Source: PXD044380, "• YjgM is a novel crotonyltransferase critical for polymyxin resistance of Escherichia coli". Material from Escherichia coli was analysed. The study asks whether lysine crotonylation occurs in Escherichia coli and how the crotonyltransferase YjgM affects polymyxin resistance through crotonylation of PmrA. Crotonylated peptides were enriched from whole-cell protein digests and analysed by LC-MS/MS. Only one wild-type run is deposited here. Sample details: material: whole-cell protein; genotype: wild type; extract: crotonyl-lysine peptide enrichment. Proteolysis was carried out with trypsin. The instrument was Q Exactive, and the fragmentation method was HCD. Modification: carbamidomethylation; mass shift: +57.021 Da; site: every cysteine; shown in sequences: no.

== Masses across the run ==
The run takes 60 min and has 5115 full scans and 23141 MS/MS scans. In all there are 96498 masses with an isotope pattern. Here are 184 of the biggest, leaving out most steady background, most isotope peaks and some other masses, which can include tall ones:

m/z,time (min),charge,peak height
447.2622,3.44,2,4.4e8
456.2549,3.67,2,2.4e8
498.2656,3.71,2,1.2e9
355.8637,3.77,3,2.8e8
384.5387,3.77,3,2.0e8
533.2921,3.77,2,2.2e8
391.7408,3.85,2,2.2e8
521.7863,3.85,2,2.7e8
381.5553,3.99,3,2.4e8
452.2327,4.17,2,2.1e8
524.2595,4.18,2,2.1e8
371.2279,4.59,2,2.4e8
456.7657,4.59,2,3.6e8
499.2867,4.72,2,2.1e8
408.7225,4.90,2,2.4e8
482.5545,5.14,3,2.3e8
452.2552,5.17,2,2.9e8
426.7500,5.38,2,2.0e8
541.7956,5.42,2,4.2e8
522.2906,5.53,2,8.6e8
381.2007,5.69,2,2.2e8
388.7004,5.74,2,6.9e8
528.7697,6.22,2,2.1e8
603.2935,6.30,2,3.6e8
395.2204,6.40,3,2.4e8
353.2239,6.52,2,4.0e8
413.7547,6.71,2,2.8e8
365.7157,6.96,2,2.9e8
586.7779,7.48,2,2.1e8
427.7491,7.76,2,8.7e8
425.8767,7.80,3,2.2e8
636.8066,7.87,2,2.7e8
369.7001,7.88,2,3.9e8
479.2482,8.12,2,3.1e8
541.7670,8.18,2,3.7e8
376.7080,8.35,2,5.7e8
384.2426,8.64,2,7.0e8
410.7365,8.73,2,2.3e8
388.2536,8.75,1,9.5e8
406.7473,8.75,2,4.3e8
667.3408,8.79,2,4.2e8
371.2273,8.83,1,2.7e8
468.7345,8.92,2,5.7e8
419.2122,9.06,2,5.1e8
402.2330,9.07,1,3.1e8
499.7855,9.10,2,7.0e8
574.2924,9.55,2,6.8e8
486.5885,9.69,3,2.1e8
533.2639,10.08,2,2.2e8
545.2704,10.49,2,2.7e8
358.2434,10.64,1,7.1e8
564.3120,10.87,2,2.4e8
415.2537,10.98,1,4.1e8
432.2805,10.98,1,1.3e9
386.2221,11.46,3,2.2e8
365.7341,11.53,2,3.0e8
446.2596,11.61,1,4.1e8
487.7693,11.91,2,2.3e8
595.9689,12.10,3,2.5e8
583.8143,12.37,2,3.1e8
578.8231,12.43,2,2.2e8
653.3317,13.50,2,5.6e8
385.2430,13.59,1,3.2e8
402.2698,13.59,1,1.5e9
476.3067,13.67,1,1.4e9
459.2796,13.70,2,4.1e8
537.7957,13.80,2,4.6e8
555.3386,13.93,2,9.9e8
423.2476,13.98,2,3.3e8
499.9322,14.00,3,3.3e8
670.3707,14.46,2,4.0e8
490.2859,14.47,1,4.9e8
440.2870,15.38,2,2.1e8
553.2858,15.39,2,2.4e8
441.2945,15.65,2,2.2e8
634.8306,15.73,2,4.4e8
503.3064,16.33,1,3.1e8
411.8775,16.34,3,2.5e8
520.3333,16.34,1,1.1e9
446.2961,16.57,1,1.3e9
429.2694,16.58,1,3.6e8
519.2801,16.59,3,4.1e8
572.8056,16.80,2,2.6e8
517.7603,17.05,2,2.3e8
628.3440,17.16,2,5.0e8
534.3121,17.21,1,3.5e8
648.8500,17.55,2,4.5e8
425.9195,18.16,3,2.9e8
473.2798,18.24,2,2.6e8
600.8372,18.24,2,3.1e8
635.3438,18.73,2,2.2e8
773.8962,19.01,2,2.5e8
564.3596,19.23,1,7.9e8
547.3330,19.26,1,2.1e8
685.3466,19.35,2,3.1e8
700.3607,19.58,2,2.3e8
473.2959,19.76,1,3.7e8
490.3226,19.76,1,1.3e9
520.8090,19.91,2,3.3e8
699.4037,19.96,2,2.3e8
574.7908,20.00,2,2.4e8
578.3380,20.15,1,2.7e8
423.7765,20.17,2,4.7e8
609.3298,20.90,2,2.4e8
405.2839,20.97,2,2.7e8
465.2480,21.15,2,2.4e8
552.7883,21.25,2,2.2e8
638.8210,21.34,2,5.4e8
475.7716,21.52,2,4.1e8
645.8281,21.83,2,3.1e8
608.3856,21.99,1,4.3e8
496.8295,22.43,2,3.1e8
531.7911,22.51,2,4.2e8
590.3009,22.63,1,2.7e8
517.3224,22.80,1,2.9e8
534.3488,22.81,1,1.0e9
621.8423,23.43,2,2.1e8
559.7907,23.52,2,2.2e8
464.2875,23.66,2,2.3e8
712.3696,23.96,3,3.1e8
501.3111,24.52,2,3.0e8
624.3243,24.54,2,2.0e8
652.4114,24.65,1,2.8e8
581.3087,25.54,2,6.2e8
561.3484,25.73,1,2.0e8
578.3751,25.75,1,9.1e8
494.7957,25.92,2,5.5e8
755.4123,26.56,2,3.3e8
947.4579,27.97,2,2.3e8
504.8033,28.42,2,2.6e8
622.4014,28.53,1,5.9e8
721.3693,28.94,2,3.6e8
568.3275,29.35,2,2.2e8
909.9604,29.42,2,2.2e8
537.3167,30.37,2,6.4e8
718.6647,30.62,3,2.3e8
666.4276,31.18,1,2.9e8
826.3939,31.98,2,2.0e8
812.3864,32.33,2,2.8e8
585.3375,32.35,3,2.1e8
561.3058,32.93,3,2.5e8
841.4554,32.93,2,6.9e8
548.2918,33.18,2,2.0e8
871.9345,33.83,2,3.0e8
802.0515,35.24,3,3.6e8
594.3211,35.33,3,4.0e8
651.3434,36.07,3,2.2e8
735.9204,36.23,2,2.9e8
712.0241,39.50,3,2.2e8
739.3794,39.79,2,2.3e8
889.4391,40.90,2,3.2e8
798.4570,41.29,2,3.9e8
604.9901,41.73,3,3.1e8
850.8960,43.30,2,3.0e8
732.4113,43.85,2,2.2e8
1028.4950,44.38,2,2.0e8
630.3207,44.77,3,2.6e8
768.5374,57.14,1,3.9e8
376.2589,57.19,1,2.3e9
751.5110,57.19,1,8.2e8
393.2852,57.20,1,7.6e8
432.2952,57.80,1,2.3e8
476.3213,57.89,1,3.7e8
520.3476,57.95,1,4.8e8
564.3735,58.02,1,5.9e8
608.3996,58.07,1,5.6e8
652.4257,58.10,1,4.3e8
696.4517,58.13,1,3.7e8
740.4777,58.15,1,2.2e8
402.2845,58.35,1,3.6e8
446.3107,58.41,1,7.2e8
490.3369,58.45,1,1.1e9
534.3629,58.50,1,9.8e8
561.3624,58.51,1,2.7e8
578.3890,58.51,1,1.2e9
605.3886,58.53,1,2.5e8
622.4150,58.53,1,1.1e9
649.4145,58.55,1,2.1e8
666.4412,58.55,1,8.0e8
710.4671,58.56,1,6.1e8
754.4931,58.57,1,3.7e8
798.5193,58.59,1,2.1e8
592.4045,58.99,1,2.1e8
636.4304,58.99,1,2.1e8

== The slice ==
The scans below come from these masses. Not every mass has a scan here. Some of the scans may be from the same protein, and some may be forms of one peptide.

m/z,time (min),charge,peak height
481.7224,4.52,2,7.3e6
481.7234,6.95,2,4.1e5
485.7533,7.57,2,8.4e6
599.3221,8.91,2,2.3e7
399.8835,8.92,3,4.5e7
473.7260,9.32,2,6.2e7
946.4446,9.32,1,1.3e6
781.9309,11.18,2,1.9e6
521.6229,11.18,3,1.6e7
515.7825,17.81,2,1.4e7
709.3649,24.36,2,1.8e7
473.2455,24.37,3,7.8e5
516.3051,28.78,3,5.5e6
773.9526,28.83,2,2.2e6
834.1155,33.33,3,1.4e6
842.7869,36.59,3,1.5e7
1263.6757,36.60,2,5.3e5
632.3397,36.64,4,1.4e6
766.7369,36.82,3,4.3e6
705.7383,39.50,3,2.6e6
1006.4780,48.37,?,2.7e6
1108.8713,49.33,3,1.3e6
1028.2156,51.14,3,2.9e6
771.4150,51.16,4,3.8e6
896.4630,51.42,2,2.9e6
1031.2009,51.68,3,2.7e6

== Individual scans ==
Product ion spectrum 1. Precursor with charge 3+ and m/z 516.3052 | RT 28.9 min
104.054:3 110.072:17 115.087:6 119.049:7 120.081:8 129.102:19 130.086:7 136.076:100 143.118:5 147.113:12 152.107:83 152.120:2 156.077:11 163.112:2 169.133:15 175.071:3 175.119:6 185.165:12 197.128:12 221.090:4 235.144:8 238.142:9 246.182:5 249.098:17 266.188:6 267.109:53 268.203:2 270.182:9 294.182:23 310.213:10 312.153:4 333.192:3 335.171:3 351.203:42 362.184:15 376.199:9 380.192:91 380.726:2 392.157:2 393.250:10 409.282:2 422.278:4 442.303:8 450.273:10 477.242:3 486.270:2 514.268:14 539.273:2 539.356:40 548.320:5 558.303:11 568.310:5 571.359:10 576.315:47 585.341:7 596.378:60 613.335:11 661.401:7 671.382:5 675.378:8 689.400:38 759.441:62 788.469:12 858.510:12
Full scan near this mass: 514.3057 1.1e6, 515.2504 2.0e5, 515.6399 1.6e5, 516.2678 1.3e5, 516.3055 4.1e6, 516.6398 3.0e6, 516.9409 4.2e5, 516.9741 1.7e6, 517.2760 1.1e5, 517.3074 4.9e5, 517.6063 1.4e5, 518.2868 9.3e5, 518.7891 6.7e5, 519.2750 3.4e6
Matches:
1. EHIPVLVYGPK[Crotonyl]VK: 90%
Interpreted peaks: H immonium 110.072, y1-H2O 129.102, y1-NH3 130.086, Y immonium 136.076, y1 147.113, internal PV-CO 169.133, internal PV 197.128, internal YG 221.090, y2 246.182, b2-H2O 249.098, internal PK[Crotonyl]-CO 266.188, b2 267.109, y4^2 270.182, internal PK[Crotonyl] 294.182, internal IPV 310.213, internal GPK[Crotonyl] 351.203, b3-H2O 362.184, b3 380.192, internal PK[Crotonyl]V 393.250, internal PVLV 409.282, y3 442.303, internal GPK[Crotonyl]V 450.273, b4 477.242, internal YGPK[Crotonyl] 514.268, y4 539.356, a5 548.320, b5-H2O 558.303, b5 576.315, y5 596.378, a6 661.401, b6-H2O 671.382, b6 689.400, y6 759.441, b7 788.469, y7 858.510

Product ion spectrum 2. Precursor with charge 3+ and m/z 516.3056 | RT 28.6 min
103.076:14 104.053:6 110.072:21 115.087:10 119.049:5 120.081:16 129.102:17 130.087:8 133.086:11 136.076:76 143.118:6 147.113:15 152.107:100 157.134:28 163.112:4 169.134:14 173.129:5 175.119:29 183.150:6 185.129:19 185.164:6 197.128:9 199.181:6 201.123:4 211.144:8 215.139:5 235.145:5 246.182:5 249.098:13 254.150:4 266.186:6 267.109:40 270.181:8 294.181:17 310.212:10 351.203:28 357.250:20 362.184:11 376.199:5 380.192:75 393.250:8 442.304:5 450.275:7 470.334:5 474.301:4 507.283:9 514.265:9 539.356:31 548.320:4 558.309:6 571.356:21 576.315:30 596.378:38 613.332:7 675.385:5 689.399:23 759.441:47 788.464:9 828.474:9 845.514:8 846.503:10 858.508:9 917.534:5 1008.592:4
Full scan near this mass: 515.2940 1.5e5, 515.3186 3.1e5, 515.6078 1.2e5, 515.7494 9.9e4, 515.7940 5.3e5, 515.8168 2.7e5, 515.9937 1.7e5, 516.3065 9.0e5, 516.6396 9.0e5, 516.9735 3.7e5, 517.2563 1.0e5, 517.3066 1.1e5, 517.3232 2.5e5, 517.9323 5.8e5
Same precursor as scan 1 and at about the same time. The peaks in common include scan 1's y1, y2, y3, y4, y4^2, y5, y6 and y7.
Matches:
1. EHIPVLVYGPK[Crotonyl]VK: 90%
Interpreted peaks: H immonium 110.072, y1-H2O 129.102, y1-NH3 130.087, Y immonium 136.076, y1 147.113, internal PV-CO 169.134, internal IP-CO 183.150, internal PV 197.128, internal IP 211.144, y2 246.182, b2-H2O 249.098, internal PK[Crotonyl]-CO 266.186, b2 267.109, y4^2 270.181, internal PK[Crotonyl] 294.181, internal IPV 310.212, internal GPK[Crotonyl] 351.203, b3-H2O 362.184, b3 380.192, internal PK[Crotonyl]V 393.250, y3 442.304, internal YGPK[Crotonyl] 514.265, y4 539.356, a5 548.320, b5-H2O 558.309, b5 576.315, y5 596.378, b6 689.399, y6 759.441, b7 788.464, y7 858.508

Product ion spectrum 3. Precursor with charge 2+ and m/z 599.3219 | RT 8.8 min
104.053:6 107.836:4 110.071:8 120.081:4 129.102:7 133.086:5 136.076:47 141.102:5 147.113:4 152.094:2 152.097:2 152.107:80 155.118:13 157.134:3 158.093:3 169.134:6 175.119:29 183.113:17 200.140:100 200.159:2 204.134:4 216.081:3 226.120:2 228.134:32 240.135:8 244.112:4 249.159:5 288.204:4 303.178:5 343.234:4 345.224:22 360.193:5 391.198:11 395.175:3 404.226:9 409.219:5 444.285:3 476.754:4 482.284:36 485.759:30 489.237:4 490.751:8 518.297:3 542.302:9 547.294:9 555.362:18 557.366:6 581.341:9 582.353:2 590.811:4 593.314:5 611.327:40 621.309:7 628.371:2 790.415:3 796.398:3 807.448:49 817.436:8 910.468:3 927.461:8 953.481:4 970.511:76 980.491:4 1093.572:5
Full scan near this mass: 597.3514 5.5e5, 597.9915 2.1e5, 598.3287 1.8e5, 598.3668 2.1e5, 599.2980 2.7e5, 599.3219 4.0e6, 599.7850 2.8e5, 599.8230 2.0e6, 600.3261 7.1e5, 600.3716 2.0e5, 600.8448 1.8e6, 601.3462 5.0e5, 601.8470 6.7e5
Matches:
1. NLYK[Crotonyl]EHGIR: 90%
Interpreted peaks: H immonium 110.071, Y immonium 136.076, y1-NH3 158.093, y1 175.119, a2 200.140, b2 228.134, y2 288.204, y3 345.224, internal YK[Crotonyl] 360.193, b3 391.198, y6^2 404.226, y7-H2O^2 476.754, y4 482.284, y7^2 485.759, internal YK[Crotonyl]E 489.237, y8^2 542.302, parent-NH3^2 590.811, y5-H2O 593.314, y5 611.327, y6-NH3 790.415, y6 807.448, y7-NH3 953.481, y7 970.511

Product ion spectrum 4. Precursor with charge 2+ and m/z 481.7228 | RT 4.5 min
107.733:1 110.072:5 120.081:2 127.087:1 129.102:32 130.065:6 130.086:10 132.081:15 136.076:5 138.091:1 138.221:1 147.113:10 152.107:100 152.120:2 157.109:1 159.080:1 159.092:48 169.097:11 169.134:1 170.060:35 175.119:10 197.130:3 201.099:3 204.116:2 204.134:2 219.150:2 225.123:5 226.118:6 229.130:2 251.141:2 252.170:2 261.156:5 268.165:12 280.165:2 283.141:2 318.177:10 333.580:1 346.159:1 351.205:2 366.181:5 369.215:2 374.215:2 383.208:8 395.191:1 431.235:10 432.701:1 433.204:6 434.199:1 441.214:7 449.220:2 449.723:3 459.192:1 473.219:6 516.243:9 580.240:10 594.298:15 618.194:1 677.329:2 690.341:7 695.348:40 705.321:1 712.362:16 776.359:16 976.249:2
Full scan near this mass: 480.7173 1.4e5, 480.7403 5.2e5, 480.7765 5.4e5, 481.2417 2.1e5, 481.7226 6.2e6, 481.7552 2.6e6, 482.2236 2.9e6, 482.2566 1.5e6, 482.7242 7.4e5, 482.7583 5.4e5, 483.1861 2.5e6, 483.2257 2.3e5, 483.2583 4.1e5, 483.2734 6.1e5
Matches:
1. WK[Crotonyl]M[Oxidation]DGNK: 99%
Interpreted peaks: y1-H2O 129.102, y1-NH3 130.086, y1 147.113, W immonium 159.092, y2 261.156, y3 318.177, b2-NH3 366.181, b2 383.208, y4 433.204, parent-CH4SO^2 449.723, internal K[Crotonyl]M[Oxidation]D 459.192, y5-CH4SO 516.243, y5 580.240, y6-CH4SO 712.362, y6 776.359

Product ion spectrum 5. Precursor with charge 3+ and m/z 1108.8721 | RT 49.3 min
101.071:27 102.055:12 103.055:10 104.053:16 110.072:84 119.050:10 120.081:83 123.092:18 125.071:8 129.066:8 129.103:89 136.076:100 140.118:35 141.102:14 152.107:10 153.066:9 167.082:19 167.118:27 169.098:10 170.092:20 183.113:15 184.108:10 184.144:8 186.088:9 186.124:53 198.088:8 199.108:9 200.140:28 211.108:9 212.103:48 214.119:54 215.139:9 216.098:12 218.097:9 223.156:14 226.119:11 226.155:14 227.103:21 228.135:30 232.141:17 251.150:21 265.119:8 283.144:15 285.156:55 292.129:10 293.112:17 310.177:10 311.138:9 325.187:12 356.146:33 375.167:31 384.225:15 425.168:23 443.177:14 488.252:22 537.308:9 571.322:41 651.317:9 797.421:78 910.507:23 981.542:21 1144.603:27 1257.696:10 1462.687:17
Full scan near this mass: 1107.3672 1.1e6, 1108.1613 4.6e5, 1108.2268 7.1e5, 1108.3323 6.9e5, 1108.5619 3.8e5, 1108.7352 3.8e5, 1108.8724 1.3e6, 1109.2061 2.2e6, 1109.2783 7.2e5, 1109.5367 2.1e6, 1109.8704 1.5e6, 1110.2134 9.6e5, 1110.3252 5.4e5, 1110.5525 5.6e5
Matches:
1. NVAVFDTAFHQTMPEESYLYALPYNLYK: 90%
Interpreted peaks: Q immonium 101.071, E immonium 102.055, M immonium 104.053, H immonium 110.072, F immonium 120.081, y1-H2O 129.103, Y immonium 136.076, a2 186.124, internal PE-CO 199.108, internal NL-CO 200.140, b2 214.119, internal PE 227.103, internal NL 228.135, b3 285.156, y2 310.177, internal PEE 356.146, internal PYN 375.167, b4 384.225, internal PEES 443.177, internal LPYN 488.252, y4 537.308, internal PYNLY 651.317, y6 797.421, y7 910.507, y8 981.542, y9 1144.603, y10 1257.696, b13 1462.687

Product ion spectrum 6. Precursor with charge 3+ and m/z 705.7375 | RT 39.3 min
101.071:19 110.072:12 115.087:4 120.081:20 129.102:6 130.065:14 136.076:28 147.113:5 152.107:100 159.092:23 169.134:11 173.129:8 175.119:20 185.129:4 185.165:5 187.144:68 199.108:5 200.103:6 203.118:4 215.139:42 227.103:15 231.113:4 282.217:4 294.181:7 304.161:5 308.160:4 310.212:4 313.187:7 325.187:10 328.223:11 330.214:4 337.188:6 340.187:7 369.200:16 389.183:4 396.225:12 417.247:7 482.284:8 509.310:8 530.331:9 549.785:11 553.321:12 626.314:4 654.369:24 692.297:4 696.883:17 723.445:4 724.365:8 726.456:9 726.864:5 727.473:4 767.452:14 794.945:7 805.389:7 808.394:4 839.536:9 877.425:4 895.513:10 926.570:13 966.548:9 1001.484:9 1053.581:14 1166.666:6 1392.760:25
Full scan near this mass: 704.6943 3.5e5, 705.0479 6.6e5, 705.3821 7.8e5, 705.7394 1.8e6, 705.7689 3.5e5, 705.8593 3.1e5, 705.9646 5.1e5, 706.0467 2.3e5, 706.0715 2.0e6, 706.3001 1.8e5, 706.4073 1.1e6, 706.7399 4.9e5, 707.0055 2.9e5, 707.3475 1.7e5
Matches:
1. TILAQK[Crotonyl]PELSAQLTAIGHR: 90%
Interpreted peaks: Q immonium 101.071, H immonium 110.072, y1 175.119, internal LA 185.129, a2 187.144, internal PE-CO 199.108, internal AQ 200.103, b2 215.139, internal PE 227.103, internal K[Crotonyl]P 294.181, b3-H2O 310.212, internal LAQ 313.187, internal QK[Crotonyl] 325.187, b3 328.223, internal PEL 340.187, y3 369.200, internal AQK[Crotonyl] 396.225, y4 482.284, b5-H2O 509.310, y5 553.321, internal PELSAQ 626.314, y6 654.369, y13^2 696.883, b6 723.445, y7 767.452, y14^2 794.945, y8 895.513, y9 966.548, y10 1053.581, y11 1166.666, y13 1392.760

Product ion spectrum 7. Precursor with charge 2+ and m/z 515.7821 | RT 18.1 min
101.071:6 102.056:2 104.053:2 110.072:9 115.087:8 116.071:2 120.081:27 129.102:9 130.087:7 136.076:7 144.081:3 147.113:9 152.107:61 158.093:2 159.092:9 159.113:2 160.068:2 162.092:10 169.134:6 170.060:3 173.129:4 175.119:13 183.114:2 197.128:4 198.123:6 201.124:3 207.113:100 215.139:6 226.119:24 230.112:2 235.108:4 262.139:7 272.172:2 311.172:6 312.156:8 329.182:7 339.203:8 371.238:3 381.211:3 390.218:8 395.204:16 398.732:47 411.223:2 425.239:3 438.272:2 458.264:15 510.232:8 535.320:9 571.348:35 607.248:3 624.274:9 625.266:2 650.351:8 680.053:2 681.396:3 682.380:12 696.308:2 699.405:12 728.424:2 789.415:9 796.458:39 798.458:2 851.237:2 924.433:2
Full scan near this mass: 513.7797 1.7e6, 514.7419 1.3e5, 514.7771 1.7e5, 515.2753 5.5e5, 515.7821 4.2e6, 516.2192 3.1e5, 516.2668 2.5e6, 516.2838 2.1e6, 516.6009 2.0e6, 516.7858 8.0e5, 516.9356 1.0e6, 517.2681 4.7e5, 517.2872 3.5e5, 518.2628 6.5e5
Matches:
1. SFPQLK[Crotonyl]DK: 99%
Interpreted peaks: Q immonium 101.071, F immonium 120.081, y1-H2O 129.102, y1-NH3 130.087, y1 147.113, internal PQ-CO 198.123, a2 207.113, internal PQ 226.119, b2 235.108, y2 262.139, internal K[Crotonyl]D 312.156, internal PQL 339.203, y6-NH3^2 390.218, y6^2 398.732, internal LK[Crotonyl]D 425.239, internal QLK[Crotonyl] 438.272, y3 458.264, y4 571.348, internal PQLK[Crotonyl]D 650.351, y5-H2O 681.396, y5-NH3 682.380, y5 699.405, y6 796.458

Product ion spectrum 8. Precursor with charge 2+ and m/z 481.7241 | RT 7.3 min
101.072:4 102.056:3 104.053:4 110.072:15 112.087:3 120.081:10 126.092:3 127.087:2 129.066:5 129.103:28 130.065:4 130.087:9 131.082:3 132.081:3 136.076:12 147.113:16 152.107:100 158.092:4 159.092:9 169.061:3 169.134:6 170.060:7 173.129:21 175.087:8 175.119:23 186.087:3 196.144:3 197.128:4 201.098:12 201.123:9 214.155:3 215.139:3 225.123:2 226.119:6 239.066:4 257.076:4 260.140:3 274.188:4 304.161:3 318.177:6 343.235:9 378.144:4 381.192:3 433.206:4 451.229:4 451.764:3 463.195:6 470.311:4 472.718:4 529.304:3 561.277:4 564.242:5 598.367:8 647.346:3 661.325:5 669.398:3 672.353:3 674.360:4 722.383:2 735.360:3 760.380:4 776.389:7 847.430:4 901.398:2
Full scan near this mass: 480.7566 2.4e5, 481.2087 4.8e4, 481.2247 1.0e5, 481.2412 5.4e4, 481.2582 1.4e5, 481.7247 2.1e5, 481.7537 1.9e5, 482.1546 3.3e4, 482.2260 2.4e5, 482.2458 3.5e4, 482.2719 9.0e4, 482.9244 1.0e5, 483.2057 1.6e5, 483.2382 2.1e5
Same precursor as scan 4, but 3 min later. The peaks in common include that scan's y1, y3 and y4.
Matches:
1. WK[Crotonyl]M[Oxidation]DGNK: 90%
Interpreted peaks: M immonium 104.053, y1-H2O 129.103, y1-NH3 130.087, y1 147.113, W immonium 159.092, y3 318.177, y4 433.206, parent-H2O^2 472.718

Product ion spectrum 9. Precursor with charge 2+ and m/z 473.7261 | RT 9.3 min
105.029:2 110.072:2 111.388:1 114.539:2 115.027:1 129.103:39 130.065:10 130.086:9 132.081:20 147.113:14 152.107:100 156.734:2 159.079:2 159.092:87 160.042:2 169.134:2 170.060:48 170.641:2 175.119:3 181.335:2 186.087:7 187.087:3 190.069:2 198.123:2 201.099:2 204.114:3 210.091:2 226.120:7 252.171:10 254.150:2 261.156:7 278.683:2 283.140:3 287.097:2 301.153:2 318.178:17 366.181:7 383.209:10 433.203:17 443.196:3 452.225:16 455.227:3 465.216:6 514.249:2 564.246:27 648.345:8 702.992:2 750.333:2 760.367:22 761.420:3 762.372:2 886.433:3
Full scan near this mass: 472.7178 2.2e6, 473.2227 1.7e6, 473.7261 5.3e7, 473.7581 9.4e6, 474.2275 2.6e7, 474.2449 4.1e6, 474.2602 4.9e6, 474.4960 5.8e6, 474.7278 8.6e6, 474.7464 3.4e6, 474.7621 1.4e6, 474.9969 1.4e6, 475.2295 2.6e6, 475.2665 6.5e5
Against scan 4, the neutral mass is about 15.99 Da lighter. Shared peaks include that scan's b2, y1, y2, y3 and y4. Shifted by that mass: scan 4's y5 to 564.246, y6 to 760.367.
Matches:
1. WK[Crotonyl]MDGNK: 99%
Interpreted peaks: y1-H2O 129.103, y1-NH3 130.086, y1 147.113, W immonium 159.092, y2 261.156, internal DGN 287.097, y3-NH3 301.153, y3 318.178, b2-NH3 366.181, b2 383.209, y4 433.203, internal K[Crotonyl]MD 443.196, parent-NH3^2 465.216, b3 514.249, y5 564.246, y6 760.367

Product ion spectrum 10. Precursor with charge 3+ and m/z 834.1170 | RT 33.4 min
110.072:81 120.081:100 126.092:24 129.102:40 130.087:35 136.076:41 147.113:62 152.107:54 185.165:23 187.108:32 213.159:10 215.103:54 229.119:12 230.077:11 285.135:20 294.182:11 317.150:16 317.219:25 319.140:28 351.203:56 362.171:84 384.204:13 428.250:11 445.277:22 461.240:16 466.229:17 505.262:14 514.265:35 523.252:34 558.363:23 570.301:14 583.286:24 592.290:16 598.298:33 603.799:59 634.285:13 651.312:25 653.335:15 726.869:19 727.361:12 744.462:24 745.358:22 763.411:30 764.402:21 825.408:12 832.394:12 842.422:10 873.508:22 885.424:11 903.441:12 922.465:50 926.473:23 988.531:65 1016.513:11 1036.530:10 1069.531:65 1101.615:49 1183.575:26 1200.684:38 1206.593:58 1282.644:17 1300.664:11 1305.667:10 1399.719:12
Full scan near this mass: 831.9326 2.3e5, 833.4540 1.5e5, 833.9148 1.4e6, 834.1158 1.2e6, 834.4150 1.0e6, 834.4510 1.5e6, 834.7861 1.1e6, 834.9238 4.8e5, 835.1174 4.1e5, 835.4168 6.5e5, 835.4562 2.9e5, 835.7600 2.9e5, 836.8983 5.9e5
Matches:
1. IVHGGEK[Acetyl]YTSSVVIDESVIQGIK: 90%
Interpreted peaks: H immonium 110.072, K(ac)-NH3 immonium 126.092, y1-H2O 129.102, y1-NH3 130.087, Y immonium 136.076, y1 147.113, a2 185.165, internal SV 187.108, b2 213.159, internal ID 229.119, y3 317.219, y4-NH3 428.250, y4 445.277, b9-H2O^2 505.262, b9^2 514.265, y5 558.363, b11-H2O^2 592.290, y7 744.462, b7 763.411, y8 873.508, b17^2 922.465, b8 926.473, y9 988.531, y10 1101.615, b11-H2O 1183.575, y11 1200.684, b12-H2O 1282.644, b12 1300.664, b13 1399.719

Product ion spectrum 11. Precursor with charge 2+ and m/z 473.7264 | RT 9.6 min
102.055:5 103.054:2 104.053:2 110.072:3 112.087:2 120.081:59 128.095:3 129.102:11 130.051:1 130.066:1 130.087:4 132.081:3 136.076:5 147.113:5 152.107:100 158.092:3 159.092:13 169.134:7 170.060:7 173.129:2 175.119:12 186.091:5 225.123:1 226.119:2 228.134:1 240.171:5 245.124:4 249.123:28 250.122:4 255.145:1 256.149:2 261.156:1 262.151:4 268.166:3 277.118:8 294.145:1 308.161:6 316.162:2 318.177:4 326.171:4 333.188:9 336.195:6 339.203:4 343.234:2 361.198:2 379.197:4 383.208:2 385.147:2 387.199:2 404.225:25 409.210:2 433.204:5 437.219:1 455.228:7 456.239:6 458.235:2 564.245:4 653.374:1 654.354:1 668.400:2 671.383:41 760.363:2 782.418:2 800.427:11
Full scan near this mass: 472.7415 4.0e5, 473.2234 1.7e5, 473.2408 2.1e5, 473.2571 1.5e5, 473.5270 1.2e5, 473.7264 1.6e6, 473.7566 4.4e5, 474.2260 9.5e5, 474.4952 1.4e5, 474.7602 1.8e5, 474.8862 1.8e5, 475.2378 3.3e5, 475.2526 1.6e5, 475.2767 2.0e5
The same precursor as scan 9 and at about the same time. Shared peaks include scan 9's b2, y1, y2, y3, y4, y5 and y6.
Matches:
1. WK[Crotonyl]MDGNK: 90%
Interpreted peaks: M immonium 104.053, y1-H2O 129.102, y1-NH3 130.087, y1 147.113, W immonium 159.092, y2 261.156, y3 318.177, b2 383.208, y4 433.204, y5 564.245, y6 760.363

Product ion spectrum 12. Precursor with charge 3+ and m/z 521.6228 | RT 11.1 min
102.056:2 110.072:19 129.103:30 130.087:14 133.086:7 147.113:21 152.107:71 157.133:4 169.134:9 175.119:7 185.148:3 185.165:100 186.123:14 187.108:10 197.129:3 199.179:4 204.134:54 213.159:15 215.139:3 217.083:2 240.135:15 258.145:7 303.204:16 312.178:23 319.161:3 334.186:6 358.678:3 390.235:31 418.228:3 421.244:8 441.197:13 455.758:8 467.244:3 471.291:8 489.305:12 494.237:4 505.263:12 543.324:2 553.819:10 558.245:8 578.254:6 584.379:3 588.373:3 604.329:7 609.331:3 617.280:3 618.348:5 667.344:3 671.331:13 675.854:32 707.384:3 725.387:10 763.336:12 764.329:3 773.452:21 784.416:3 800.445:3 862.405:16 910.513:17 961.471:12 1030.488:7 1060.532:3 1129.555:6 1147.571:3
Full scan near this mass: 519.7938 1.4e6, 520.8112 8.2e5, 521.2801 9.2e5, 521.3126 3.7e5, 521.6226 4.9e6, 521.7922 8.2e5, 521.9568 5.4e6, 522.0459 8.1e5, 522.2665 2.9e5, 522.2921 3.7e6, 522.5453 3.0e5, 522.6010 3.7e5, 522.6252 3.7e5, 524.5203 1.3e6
Matches:
1. LVDEK[Crotonyl]HGQVVSVGK: 99%
Interpreted peaks: E immonium 102.056, H immonium 110.072, y1-H2O 129.103, y1-NH3 130.087, y1 147.113, y3^2 152.107, a2 185.165, y2-H2O 186.123, y2-NH3 187.108, y2 204.134, b2 213.159, y3 303.204, internal K[Crotonyl]H 334.186, y4 390.235, internal DEK[Crotonyl] 441.197, y9^2 455.758, y5-H2O 471.291, y5 489.305, y10^2 553.819, internal DEK[Crotonyl]H 578.254, y6 588.373, y11-H2O^2 609.331, y11^2 618.348, y12-NH3^2 667.344, y12^2 675.854, y13^2 725.387, y8 773.452, y9 910.513

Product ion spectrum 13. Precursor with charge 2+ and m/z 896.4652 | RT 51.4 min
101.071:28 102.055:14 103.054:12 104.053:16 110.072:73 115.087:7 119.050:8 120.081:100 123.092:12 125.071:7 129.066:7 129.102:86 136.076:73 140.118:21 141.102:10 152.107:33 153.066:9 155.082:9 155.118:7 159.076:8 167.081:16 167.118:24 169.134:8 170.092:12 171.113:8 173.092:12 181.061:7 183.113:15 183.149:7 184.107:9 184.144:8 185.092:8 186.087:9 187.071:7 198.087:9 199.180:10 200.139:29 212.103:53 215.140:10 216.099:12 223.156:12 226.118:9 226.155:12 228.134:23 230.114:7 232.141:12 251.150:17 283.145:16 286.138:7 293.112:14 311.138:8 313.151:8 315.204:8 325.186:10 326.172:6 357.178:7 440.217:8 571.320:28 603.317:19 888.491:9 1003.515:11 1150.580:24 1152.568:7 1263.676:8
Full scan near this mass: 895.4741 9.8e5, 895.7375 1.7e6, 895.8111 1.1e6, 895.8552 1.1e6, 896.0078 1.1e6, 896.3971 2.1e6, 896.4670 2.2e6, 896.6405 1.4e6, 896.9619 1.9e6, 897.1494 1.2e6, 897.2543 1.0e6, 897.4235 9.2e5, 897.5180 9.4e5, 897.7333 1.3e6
Matches:
1. ATGLDALFDATIKEMK[Crotonyl]: 65%
2. ATGLDALFDATIK[Crotonyl]EMK: 35%
Too few site-determining ions to place the modification firmly.
Interpreted peaks for the first candidate: E immonium 102.055, M immonium 104.053, F immonium 120.081, b2-H2O 155.082, b2 173.092, b3-H2O 212.103, y1 215.140, b3 230.114, internal GLD 286.138, b4-H2O 325.186, internal GLDA 357.178, b5-H2O 440.217, y4 603.317, y7 888.491, y8 1003.515, y9 1150.580, y10 1263.676

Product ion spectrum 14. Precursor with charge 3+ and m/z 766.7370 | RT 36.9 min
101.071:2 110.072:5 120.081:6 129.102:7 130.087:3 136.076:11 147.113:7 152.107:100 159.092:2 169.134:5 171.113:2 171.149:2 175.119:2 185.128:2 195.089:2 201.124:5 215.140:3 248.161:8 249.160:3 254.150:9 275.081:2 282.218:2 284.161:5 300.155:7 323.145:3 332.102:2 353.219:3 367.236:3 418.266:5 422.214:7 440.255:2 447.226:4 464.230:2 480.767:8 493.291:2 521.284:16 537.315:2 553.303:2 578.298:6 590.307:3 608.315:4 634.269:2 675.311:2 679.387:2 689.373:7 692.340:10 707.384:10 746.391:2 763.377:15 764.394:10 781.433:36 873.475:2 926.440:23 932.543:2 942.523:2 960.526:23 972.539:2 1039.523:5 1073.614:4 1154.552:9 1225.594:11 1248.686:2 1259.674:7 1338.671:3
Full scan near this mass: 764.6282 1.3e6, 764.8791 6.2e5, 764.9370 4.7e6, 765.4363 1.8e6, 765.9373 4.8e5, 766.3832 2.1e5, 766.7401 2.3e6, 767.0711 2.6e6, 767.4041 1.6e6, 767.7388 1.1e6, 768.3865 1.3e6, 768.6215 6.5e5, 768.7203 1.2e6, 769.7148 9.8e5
Matches:
1. HGQVVSVGK[Crotonyl]IADIYANCGITK: 99%
Interpreted peaks: Q immonium 101.071, H immonium 110.072, y1-H2O 129.102, y1-NH3 130.087, Y immonium 136.076, y1 147.113, internal GI 171.113, internal IA 185.128, b2 195.089, y4-NH3^2 201.124, internal IT 215.140, y2 248.161, internal GK[Crotonyl] 254.150, internal NC 275.081, internal IAD 300.155, b3 323.145, internal NCG 332.102, internal VGK[Crotonyl] 353.219, internal GK[Crotonyl]I 367.236, y4 418.266, b4 422.214, b9^2 480.767, a5 493.291, b5 521.284, y5 578.298, b6-H2O 590.307, b6 608.315, y6-NH3 675.311, a7 679.387, b7-H2O 689.373, y6 692.340, b7 707.384, b8-H2O 746.391, y7 763.377, y8 926.440, b9-H2O 942.523, b9 960.526, y9 1039.523, b10 1073.614, y10 1154.552, y11 1225.594, b12 1259.674, y12 1338.671

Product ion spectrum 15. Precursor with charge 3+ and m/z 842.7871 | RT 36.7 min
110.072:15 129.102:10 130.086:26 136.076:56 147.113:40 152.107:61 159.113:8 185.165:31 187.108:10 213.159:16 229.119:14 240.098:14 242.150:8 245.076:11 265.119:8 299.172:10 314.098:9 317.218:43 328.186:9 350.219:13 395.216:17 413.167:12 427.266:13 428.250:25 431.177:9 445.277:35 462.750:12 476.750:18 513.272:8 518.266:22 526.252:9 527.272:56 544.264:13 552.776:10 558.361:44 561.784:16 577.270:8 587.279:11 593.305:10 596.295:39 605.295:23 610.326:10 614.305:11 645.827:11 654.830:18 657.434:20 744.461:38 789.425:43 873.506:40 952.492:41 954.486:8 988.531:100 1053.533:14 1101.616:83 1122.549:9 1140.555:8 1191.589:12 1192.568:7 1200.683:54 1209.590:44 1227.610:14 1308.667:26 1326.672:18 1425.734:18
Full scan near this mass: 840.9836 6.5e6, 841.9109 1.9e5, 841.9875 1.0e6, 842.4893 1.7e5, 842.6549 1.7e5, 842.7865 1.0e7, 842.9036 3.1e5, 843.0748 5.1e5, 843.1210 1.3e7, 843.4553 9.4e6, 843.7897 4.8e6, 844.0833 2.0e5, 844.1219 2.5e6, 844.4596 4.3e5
Against scan 10, the neutral mass is about 26.01 Da heavier. Recurring here: scan 10's y3, y4, y5, y7, y8, y9, y10 and y11. Shifted by that mass, divided by the ion's charge: scan 10's b7 to 789.425, b8 to 952.492, b9^2 to 527.272, b12 to 1326.672, b13 to 1425.734.
Matches:
1. IVHGGEK[Crotonyl]YTSSVVIDESVIQGIK: 99%
Interpreted peaks: H immonium 110.072, y1-H2O 129.102, y1-NH3 130.086, Y immonium 136.076, y1 147.113, y3^2 159.113, a2 185.165, internal SV 187.108, b2 213.159, internal ID 229.119, internal IQ 242.150, internal DE 245.076, internal YT 265.119, internal IQG 299.172, y3 317.218, internal VID 328.186, b3 350.219, b7^2 395.216, y4-H2O 427.266, y4-NH3 428.250, internal DESV 431.177, y4 445.277, b8^2 476.750, b9-H2O^2 518.266, b9^2 527.272, y5 558.361, b10-H2O^2 561.784, b6 593.305, b11-H2O^2 605.295, b11^2 614.305, b12-H2O^2 654.830, y6 657.434, y7 744.461, b7 789.425, y8 873.506, b8 952.492, y9 988.531, b9 1053.533, y10 1101.616, b10-H2O 1122.549, y11 1200.683, b11-H2O 1209.590, b11 1227.610, b12-H2O 1308.667, b12 1326.672, b13 1425.734

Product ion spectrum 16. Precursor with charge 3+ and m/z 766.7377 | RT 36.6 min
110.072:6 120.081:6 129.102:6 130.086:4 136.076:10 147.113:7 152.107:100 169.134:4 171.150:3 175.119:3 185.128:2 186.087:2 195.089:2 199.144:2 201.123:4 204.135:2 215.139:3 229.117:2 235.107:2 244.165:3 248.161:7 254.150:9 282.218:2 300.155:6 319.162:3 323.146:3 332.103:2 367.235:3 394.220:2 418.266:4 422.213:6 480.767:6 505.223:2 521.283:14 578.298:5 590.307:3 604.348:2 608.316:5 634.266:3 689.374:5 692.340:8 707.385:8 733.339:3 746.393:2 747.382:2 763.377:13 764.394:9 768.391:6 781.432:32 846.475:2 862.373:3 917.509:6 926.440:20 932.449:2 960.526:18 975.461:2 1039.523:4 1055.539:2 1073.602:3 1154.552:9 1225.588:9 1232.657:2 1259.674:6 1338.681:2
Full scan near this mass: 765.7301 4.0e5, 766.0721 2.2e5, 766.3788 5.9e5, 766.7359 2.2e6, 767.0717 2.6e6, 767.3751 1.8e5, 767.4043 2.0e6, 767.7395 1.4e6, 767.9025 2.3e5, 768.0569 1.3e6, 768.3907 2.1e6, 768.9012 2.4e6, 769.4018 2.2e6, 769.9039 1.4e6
The same precursor as scan 14 and at about the same time. Shared peaks include that scan's y5, y6, y7, y8, y9, y10, y11 and y12.
Matches:
1. HGQVVSVGK[Crotonyl]IADIYANCGITK: 99%
Interpreted peaks: H immonium 110.072, y1-H2O 129.102, y1-NH3 130.086, Y immonium 136.076, y1 147.113, internal VV-CO 171.150, internal IA 185.128, internal GQ 186.087, b2 195.089, internal VV 199.144, y4-NH3^2 201.123, internal IT 215.139, internal DI 229.117, internal YA 235.107, y2 248.161, internal GK[Crotonyl] 254.150, internal IAD 300.155, b3 323.146, internal NCG 332.103, internal GK[Crotonyl]I 367.235, a4 394.220, y4 418.266, b4 422.213, b9^2 480.767, b5 521.283, y5 578.298, b6-H2O 590.307, b6 608.316, b7-H2O 689.374, y6 692.340, b7 707.385, b8-H2O 746.393, b8-NH3 747.382, y7 763.377, y8 926.440, b17-NH3^2 932.449, b9 960.526, y9 1039.523, b10 1073.602, y10 1154.552, y11 1225.588, b12 1259.674, y12 1338.681

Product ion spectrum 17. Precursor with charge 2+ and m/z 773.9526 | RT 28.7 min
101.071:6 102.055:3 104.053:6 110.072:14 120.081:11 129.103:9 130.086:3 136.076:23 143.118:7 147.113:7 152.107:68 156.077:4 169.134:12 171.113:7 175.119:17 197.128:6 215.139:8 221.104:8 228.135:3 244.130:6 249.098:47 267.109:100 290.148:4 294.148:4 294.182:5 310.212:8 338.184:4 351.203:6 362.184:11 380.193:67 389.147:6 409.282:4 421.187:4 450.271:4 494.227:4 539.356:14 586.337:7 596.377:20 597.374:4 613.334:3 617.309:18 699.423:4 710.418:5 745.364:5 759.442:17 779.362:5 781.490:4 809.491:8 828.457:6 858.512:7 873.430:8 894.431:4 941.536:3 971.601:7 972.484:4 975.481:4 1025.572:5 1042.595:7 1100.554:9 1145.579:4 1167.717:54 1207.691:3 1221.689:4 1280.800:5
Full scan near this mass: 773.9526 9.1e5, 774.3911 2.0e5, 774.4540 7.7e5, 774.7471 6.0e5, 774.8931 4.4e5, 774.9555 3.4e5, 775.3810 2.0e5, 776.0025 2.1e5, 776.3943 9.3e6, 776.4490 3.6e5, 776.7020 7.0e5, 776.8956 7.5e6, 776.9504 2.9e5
The same neutral mass as scan 1, in a different charge state and at about the same time. The peaks in common include scan 1's b2, b3, y1, y4, y5, y6 and y7.
Matches:
1. EHIPVLVYGPK[Crotonyl]VK: 90%
Interpreted peaks: a1 102.055, H immonium 110.072, y1-H2O 129.103, y1-NH3 130.086, Y immonium 136.076, y1 147.113, internal PV-CO 169.134, internal PV 197.128, b2-H2O 249.098, b2 267.109, internal PK[Crotonyl] 294.182, internal IPV 310.212, internal GPK[Crotonyl] 351.203, b3-H2O 362.184, b3 380.193, internal PVLV 409.282, internal GPK[Crotonyl]V 450.271, y4 539.356, y5 596.377, y6 759.442, y7 858.512, y8 971.601, y10 1167.717, y11 1280.800

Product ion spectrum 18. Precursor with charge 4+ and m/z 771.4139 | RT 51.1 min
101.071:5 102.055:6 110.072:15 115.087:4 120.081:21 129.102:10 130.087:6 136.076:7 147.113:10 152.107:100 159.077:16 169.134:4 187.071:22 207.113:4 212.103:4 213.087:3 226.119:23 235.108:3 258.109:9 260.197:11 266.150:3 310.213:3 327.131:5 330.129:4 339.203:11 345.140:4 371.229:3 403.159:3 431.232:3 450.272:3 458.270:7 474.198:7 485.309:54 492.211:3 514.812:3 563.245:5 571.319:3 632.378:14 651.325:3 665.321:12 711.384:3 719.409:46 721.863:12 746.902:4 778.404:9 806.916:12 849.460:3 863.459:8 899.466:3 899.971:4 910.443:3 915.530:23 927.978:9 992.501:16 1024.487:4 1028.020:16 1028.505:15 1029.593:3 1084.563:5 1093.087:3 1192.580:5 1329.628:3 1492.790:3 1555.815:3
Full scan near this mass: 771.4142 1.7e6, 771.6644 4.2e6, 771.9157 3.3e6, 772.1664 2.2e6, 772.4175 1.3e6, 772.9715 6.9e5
Matches:
1. DAASFAPLHNPAHLIGIEEALK[Crotonyl]SFPQLK: 99%
Interpreted peaks: Q immonium 101.071, E immonium 102.055, H immonium 110.072, F immonium 120.081, y1-H2O 129.102, y1-NH3 130.087, y1 147.113, a2 159.077, b2 187.071, internal SF-CO 207.113, internal NP 212.103, internal PQ 226.119, internal SF 235.108, b3 258.109, y2 260.197, internal LK[Crotonyl] 310.213, b4-H2O 327.131, internal EEA 330.129, internal PQL 339.203, b4 345.140, y3-NH3 371.229, internal K[Crotonyl]SF 431.232, y7^2 458.270, b5-H2O 474.198, y4 485.309, b5 492.211, y8^2 514.812, b6 563.245, y5 632.378, b13^2 665.321, y6 719.409, b14^2 721.863, b15^2 778.404, b16^2 806.916, b17^2 863.459, b9 910.443, y7 915.530, b18^2 927.978, b19^2 992.501, b10 1024.487, b20^2 1028.020, b21^2 1084.563, b12 1192.580, b13 1329.628, b15 1555.815

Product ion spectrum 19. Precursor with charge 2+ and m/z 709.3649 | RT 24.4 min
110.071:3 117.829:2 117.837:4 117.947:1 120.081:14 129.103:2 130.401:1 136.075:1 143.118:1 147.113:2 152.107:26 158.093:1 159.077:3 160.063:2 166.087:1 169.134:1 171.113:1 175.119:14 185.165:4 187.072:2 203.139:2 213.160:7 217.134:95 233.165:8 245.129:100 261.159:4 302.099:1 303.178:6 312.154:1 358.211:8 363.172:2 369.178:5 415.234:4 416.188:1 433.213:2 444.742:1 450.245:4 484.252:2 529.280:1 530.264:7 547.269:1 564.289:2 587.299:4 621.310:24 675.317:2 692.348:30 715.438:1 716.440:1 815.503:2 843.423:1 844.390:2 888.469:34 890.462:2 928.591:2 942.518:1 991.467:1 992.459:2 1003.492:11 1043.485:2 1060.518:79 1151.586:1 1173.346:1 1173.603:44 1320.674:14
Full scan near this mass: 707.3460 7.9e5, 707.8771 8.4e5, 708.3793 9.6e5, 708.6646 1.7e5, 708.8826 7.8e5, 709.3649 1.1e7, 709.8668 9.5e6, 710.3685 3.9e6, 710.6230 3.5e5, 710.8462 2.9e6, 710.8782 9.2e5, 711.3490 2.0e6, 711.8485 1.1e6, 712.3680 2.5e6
Matches:
1. PFIGDK[Crotonyl]AGNFQR: 90%
Interpreted peaks: F immonium 120.081, internal IG-CO 143.118, y1-NH3 158.093, internal IG 171.113, y1 175.119, a2 217.134, internal FI-CO 233.165, b2 245.129, internal FI 261.159, y2 303.178, internal DK[Crotonyl] 312.154, b3 358.211, internal GDK[Crotonyl] 369.178, b4 415.234, y7^2 444.742, y3 450.245, b5 530.264, y4 564.289, y10^2 587.299, y5 621.310, y6-NH3 675.317, y6 692.348, y7 888.469, y8 1003.492, y9-NH3 1043.485, y9 1060.518, y10 1173.603, y11 1320.674

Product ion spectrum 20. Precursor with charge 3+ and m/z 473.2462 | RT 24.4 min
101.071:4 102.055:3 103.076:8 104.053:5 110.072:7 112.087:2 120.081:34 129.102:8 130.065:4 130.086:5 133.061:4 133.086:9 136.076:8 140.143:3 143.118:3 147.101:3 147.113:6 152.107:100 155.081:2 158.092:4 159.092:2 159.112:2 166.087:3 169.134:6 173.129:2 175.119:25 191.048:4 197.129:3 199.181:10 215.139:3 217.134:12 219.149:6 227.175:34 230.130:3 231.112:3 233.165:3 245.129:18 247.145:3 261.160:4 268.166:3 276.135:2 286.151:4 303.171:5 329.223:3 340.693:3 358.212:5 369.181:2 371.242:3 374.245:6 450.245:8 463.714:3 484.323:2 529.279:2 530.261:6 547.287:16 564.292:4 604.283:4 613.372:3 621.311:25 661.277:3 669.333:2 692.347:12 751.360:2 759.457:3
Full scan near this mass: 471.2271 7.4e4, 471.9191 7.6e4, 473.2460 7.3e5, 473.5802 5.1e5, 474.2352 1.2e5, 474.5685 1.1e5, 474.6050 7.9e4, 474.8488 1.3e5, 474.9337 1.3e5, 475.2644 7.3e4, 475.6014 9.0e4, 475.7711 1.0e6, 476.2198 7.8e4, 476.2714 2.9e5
Same neutral mass as scan 19, at another charge and at about the same time. Recurring here: scan 19's b2, b3, b5, y1, y3, y4, y5 and y6.
Matches:
1. PFIGDK[Crotonyl]AGNFQR: 90%
Interpreted peaks: Q immonium 101.071, R-NH3 immonium 112.087, F immonium 120.081, y1-NH3 158.092, y1 175.119, a2 217.134, b2 245.129, y2-NH3 286.151, b3 358.212, y3 450.245, b5 530.261, y4 564.292, y5-NH3 604.283, y5 621.311, y6 692.347

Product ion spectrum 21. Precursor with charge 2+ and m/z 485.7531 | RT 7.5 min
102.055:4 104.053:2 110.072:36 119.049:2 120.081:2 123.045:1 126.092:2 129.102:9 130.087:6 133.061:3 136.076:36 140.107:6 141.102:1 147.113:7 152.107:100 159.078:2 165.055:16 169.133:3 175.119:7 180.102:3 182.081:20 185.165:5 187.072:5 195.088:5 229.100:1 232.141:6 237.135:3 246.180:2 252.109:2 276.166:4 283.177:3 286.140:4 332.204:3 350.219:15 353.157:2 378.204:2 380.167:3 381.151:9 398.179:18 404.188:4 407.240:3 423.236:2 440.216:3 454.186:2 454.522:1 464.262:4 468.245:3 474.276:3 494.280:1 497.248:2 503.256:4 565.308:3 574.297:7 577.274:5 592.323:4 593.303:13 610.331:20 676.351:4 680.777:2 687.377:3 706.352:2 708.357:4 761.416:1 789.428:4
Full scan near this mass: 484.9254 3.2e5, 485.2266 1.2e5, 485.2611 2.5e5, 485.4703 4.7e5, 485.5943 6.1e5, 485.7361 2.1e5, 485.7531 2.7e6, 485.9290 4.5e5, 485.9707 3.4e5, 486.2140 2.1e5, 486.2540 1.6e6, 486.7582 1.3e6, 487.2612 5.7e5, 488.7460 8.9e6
Compared with scan 15, this peptide measures about 1555.85 Da lighter. Shared peaks include that scan's b3, b6 and b7.
Matches:
1. IVHGGEK[Crotonyl]Y: 90%
Interpreted peaks: E immonium 102.055, H immonium 110.072, Y immonium 136.076, y1 182.081, a2 185.165, internal HGG 252.109, b3 350.219, y2 378.204, internal HGGE 381.151, b4 407.240, internal GGEK[Crotonyl] 440.216, b5 464.262, a6 565.308, b6 593.303, b7 789.428

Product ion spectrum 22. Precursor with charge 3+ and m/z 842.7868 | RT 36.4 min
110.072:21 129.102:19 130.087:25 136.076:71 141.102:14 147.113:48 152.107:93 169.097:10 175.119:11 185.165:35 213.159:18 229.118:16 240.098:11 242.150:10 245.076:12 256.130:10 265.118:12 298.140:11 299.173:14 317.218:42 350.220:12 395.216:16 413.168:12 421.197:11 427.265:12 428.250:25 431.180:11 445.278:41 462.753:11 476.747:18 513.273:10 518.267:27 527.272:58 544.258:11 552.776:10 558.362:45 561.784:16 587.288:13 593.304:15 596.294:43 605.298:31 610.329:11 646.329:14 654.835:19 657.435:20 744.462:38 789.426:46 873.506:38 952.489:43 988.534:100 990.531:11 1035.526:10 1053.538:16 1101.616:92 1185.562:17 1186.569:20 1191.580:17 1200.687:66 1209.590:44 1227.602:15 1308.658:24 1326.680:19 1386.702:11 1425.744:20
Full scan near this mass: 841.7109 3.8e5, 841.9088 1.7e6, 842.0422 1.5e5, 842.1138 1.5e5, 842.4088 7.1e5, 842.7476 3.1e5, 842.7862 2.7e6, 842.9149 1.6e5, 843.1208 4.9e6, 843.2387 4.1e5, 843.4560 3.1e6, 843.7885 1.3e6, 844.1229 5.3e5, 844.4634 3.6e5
The same precursor as scan 15 and at about the same time. Recurring here: that scan's y4, y5, y6, y7, y8, y9, y10 and y11.
Matches:
1. IVHGGEK[Crotonyl]YTSSVVIDESVIQGIK: 99%
Interpreted peaks: H immonium 110.072, y1-H2O 129.102, y1-NH3 130.087, Y immonium 136.076, y1 147.113, a2 185.165, b2 213.159, internal ID 229.118, internal IQ 242.150, internal DE 245.076, internal YT 265.118, internal IQG 299.173, y3 317.218, b3 350.220, b7^2 395.216, y4-H2O 427.265, y4-NH3 428.250, internal DESV 431.180, y4 445.278, b8^2 476.747, b9-H2O^2 518.267, b9^2 527.272, y5 558.362, b10-H2O^2 561.784, b6 593.304, b11-H2O^2 605.298, b12-H2O^2 654.835, y6 657.435, y7 744.462, b7 789.426, y8 873.506, b8 952.489, y9 988.534, b9-H2O 1035.526, b9 1053.538, y10 1101.616, y11 1200.687, b11-H2O 1209.590, b11 1227.602, b12-H2O 1308.658, b12 1326.680, b13 1425.744

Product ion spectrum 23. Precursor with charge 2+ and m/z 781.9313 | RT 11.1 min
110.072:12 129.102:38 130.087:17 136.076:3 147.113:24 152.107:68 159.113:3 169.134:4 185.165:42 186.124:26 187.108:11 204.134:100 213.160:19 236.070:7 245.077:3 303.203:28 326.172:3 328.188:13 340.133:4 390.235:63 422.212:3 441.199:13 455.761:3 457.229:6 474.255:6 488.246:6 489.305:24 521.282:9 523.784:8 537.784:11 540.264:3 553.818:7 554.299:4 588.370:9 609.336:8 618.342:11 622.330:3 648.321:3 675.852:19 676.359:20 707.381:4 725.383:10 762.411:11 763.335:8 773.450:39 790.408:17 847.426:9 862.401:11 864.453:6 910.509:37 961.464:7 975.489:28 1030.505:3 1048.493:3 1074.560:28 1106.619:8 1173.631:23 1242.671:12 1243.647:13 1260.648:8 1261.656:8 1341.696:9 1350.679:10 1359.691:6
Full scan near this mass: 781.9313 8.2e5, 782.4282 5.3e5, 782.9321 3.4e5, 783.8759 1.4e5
The same neutral mass as scan 12, at another charge and at about the same time. The peaks in common include that scan's y6, y8, y9, y9^2, y10^2, y11^2, y12^2 and y13^2.
Matches:
1. LVDEK[Crotonyl]HGQVVSVGK: 99%
Interpreted peaks: H immonium 110.072, y1-H2O 129.102, y1-NH3 130.087, y1 147.113, a2 185.165, y2-H2O 186.124, y2-NH3 187.108, y2 204.134, b2 213.160, internal DE 245.077, y3 303.203, internal EK[Crotonyl] 326.172, b3 328.188, y4 390.235, internal HGQV 422.212, internal DEK[Crotonyl] 441.199, y9^2 455.761, b4 457.229, b8^2 488.246, y5 489.305, b9^2 537.784, internal VDEK[Crotonyl] 540.264, y10^2 553.818, y6 588.370, y11-H2O^2 609.336, y11^2 618.342, b11-NH3^2 622.330, y12^2 675.852, y12^2 13C 676.359, y13^2 725.383, a6 762.411, y8 773.450, b6 790.408, b7 847.426, y9 910.509, b8 975.489, b9 1074.560, y10 1106.619, b10 1173.631, b11-NH3 1243.647, b11 1260.648, b11 13C 1261.656, b12-H2O 1341.696, y12 1350.679

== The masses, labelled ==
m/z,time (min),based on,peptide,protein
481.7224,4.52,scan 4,WK[Crotonyl]M[Oxidation]DGNK,ackA
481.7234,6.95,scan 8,WK[Crotonyl]M[Oxidation]DGNK,ackA
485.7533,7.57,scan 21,IVHGGEK[Crotonyl]Y,ackA
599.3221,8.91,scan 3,NLYK[Crotonyl]EHGIR,ackA
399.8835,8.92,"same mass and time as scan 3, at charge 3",NLYK[Crotonyl]EHGIR,ackA
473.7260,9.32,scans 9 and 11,WK[Crotonyl]MDGNK,ackA
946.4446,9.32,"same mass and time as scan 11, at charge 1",WK[Crotonyl]MDGNK,ackA
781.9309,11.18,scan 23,LVDEK[Crotonyl]HGQVVSVGK,deoB
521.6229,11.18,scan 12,LVDEK[Crotonyl]HGQVVSVGK,deoB
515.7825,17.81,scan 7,SFPQLK[Crotonyl]DK,ackA
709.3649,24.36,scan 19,PFIGDK[Crotonyl]AGNFQR,deoB
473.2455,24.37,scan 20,PFIGDK[Crotonyl]AGNFQR,deoB
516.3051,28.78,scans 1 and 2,EHIPVLVYGPK[Crotonyl]VK,deoB
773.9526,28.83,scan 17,EHIPVLVYGPK[Crotonyl]VK,deoB
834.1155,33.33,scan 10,IVHGGEK[Acetyl]YTSSVVIDESVIQGIK,ackA
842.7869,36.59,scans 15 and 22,IVHGGEK[Crotonyl]YTSSVVIDESVIQGIK,ackA
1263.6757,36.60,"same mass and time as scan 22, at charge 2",IVHGGEK[Crotonyl]YTSSVVIDESVIQGIK,ackA
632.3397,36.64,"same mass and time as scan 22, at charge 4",IVHGGEK[Crotonyl]YTSSVVIDESVIQGIK,ackA
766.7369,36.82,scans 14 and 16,HGQVVSVGK[Crotonyl]IADIYANCGITK,deoB
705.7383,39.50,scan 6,TILAQK[Crotonyl]PELSAQLTAIGHR,ackA
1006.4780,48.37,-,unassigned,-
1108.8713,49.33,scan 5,NVAVFDTAFHQTMPEESYLYALPYNLYK,ackA
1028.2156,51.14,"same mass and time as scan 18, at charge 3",DAASFAPLHNPAHLIGIEEALK[Crotonyl]SFPQLK,ackA
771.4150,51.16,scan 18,DAASFAPLHNPAHLIGIEEALK[Crotonyl]SFPQLK,ackA
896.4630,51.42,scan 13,ATGLDALFDATIKEMK[Crotonyl] (site uncertain),deoB
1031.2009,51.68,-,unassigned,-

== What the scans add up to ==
- Scans 1, 2, 12, 13, 14, 16, 17, 19, 20 and 23: 5 peptides of Phosphopentomutase (deoB, P0A6K8). These scans cover residues 215-226, 246-271, 275-290 and 362-374 of its 407 residues.
- Scans 3, 4, 5, 6, 7, 8, 9, 10, 11, 15, 18, 21 and 22: 8 peptides of Acetate kinase (ackA, P0A6A5). These scans cover residues 46-52 and 73-177 of its 400 residues.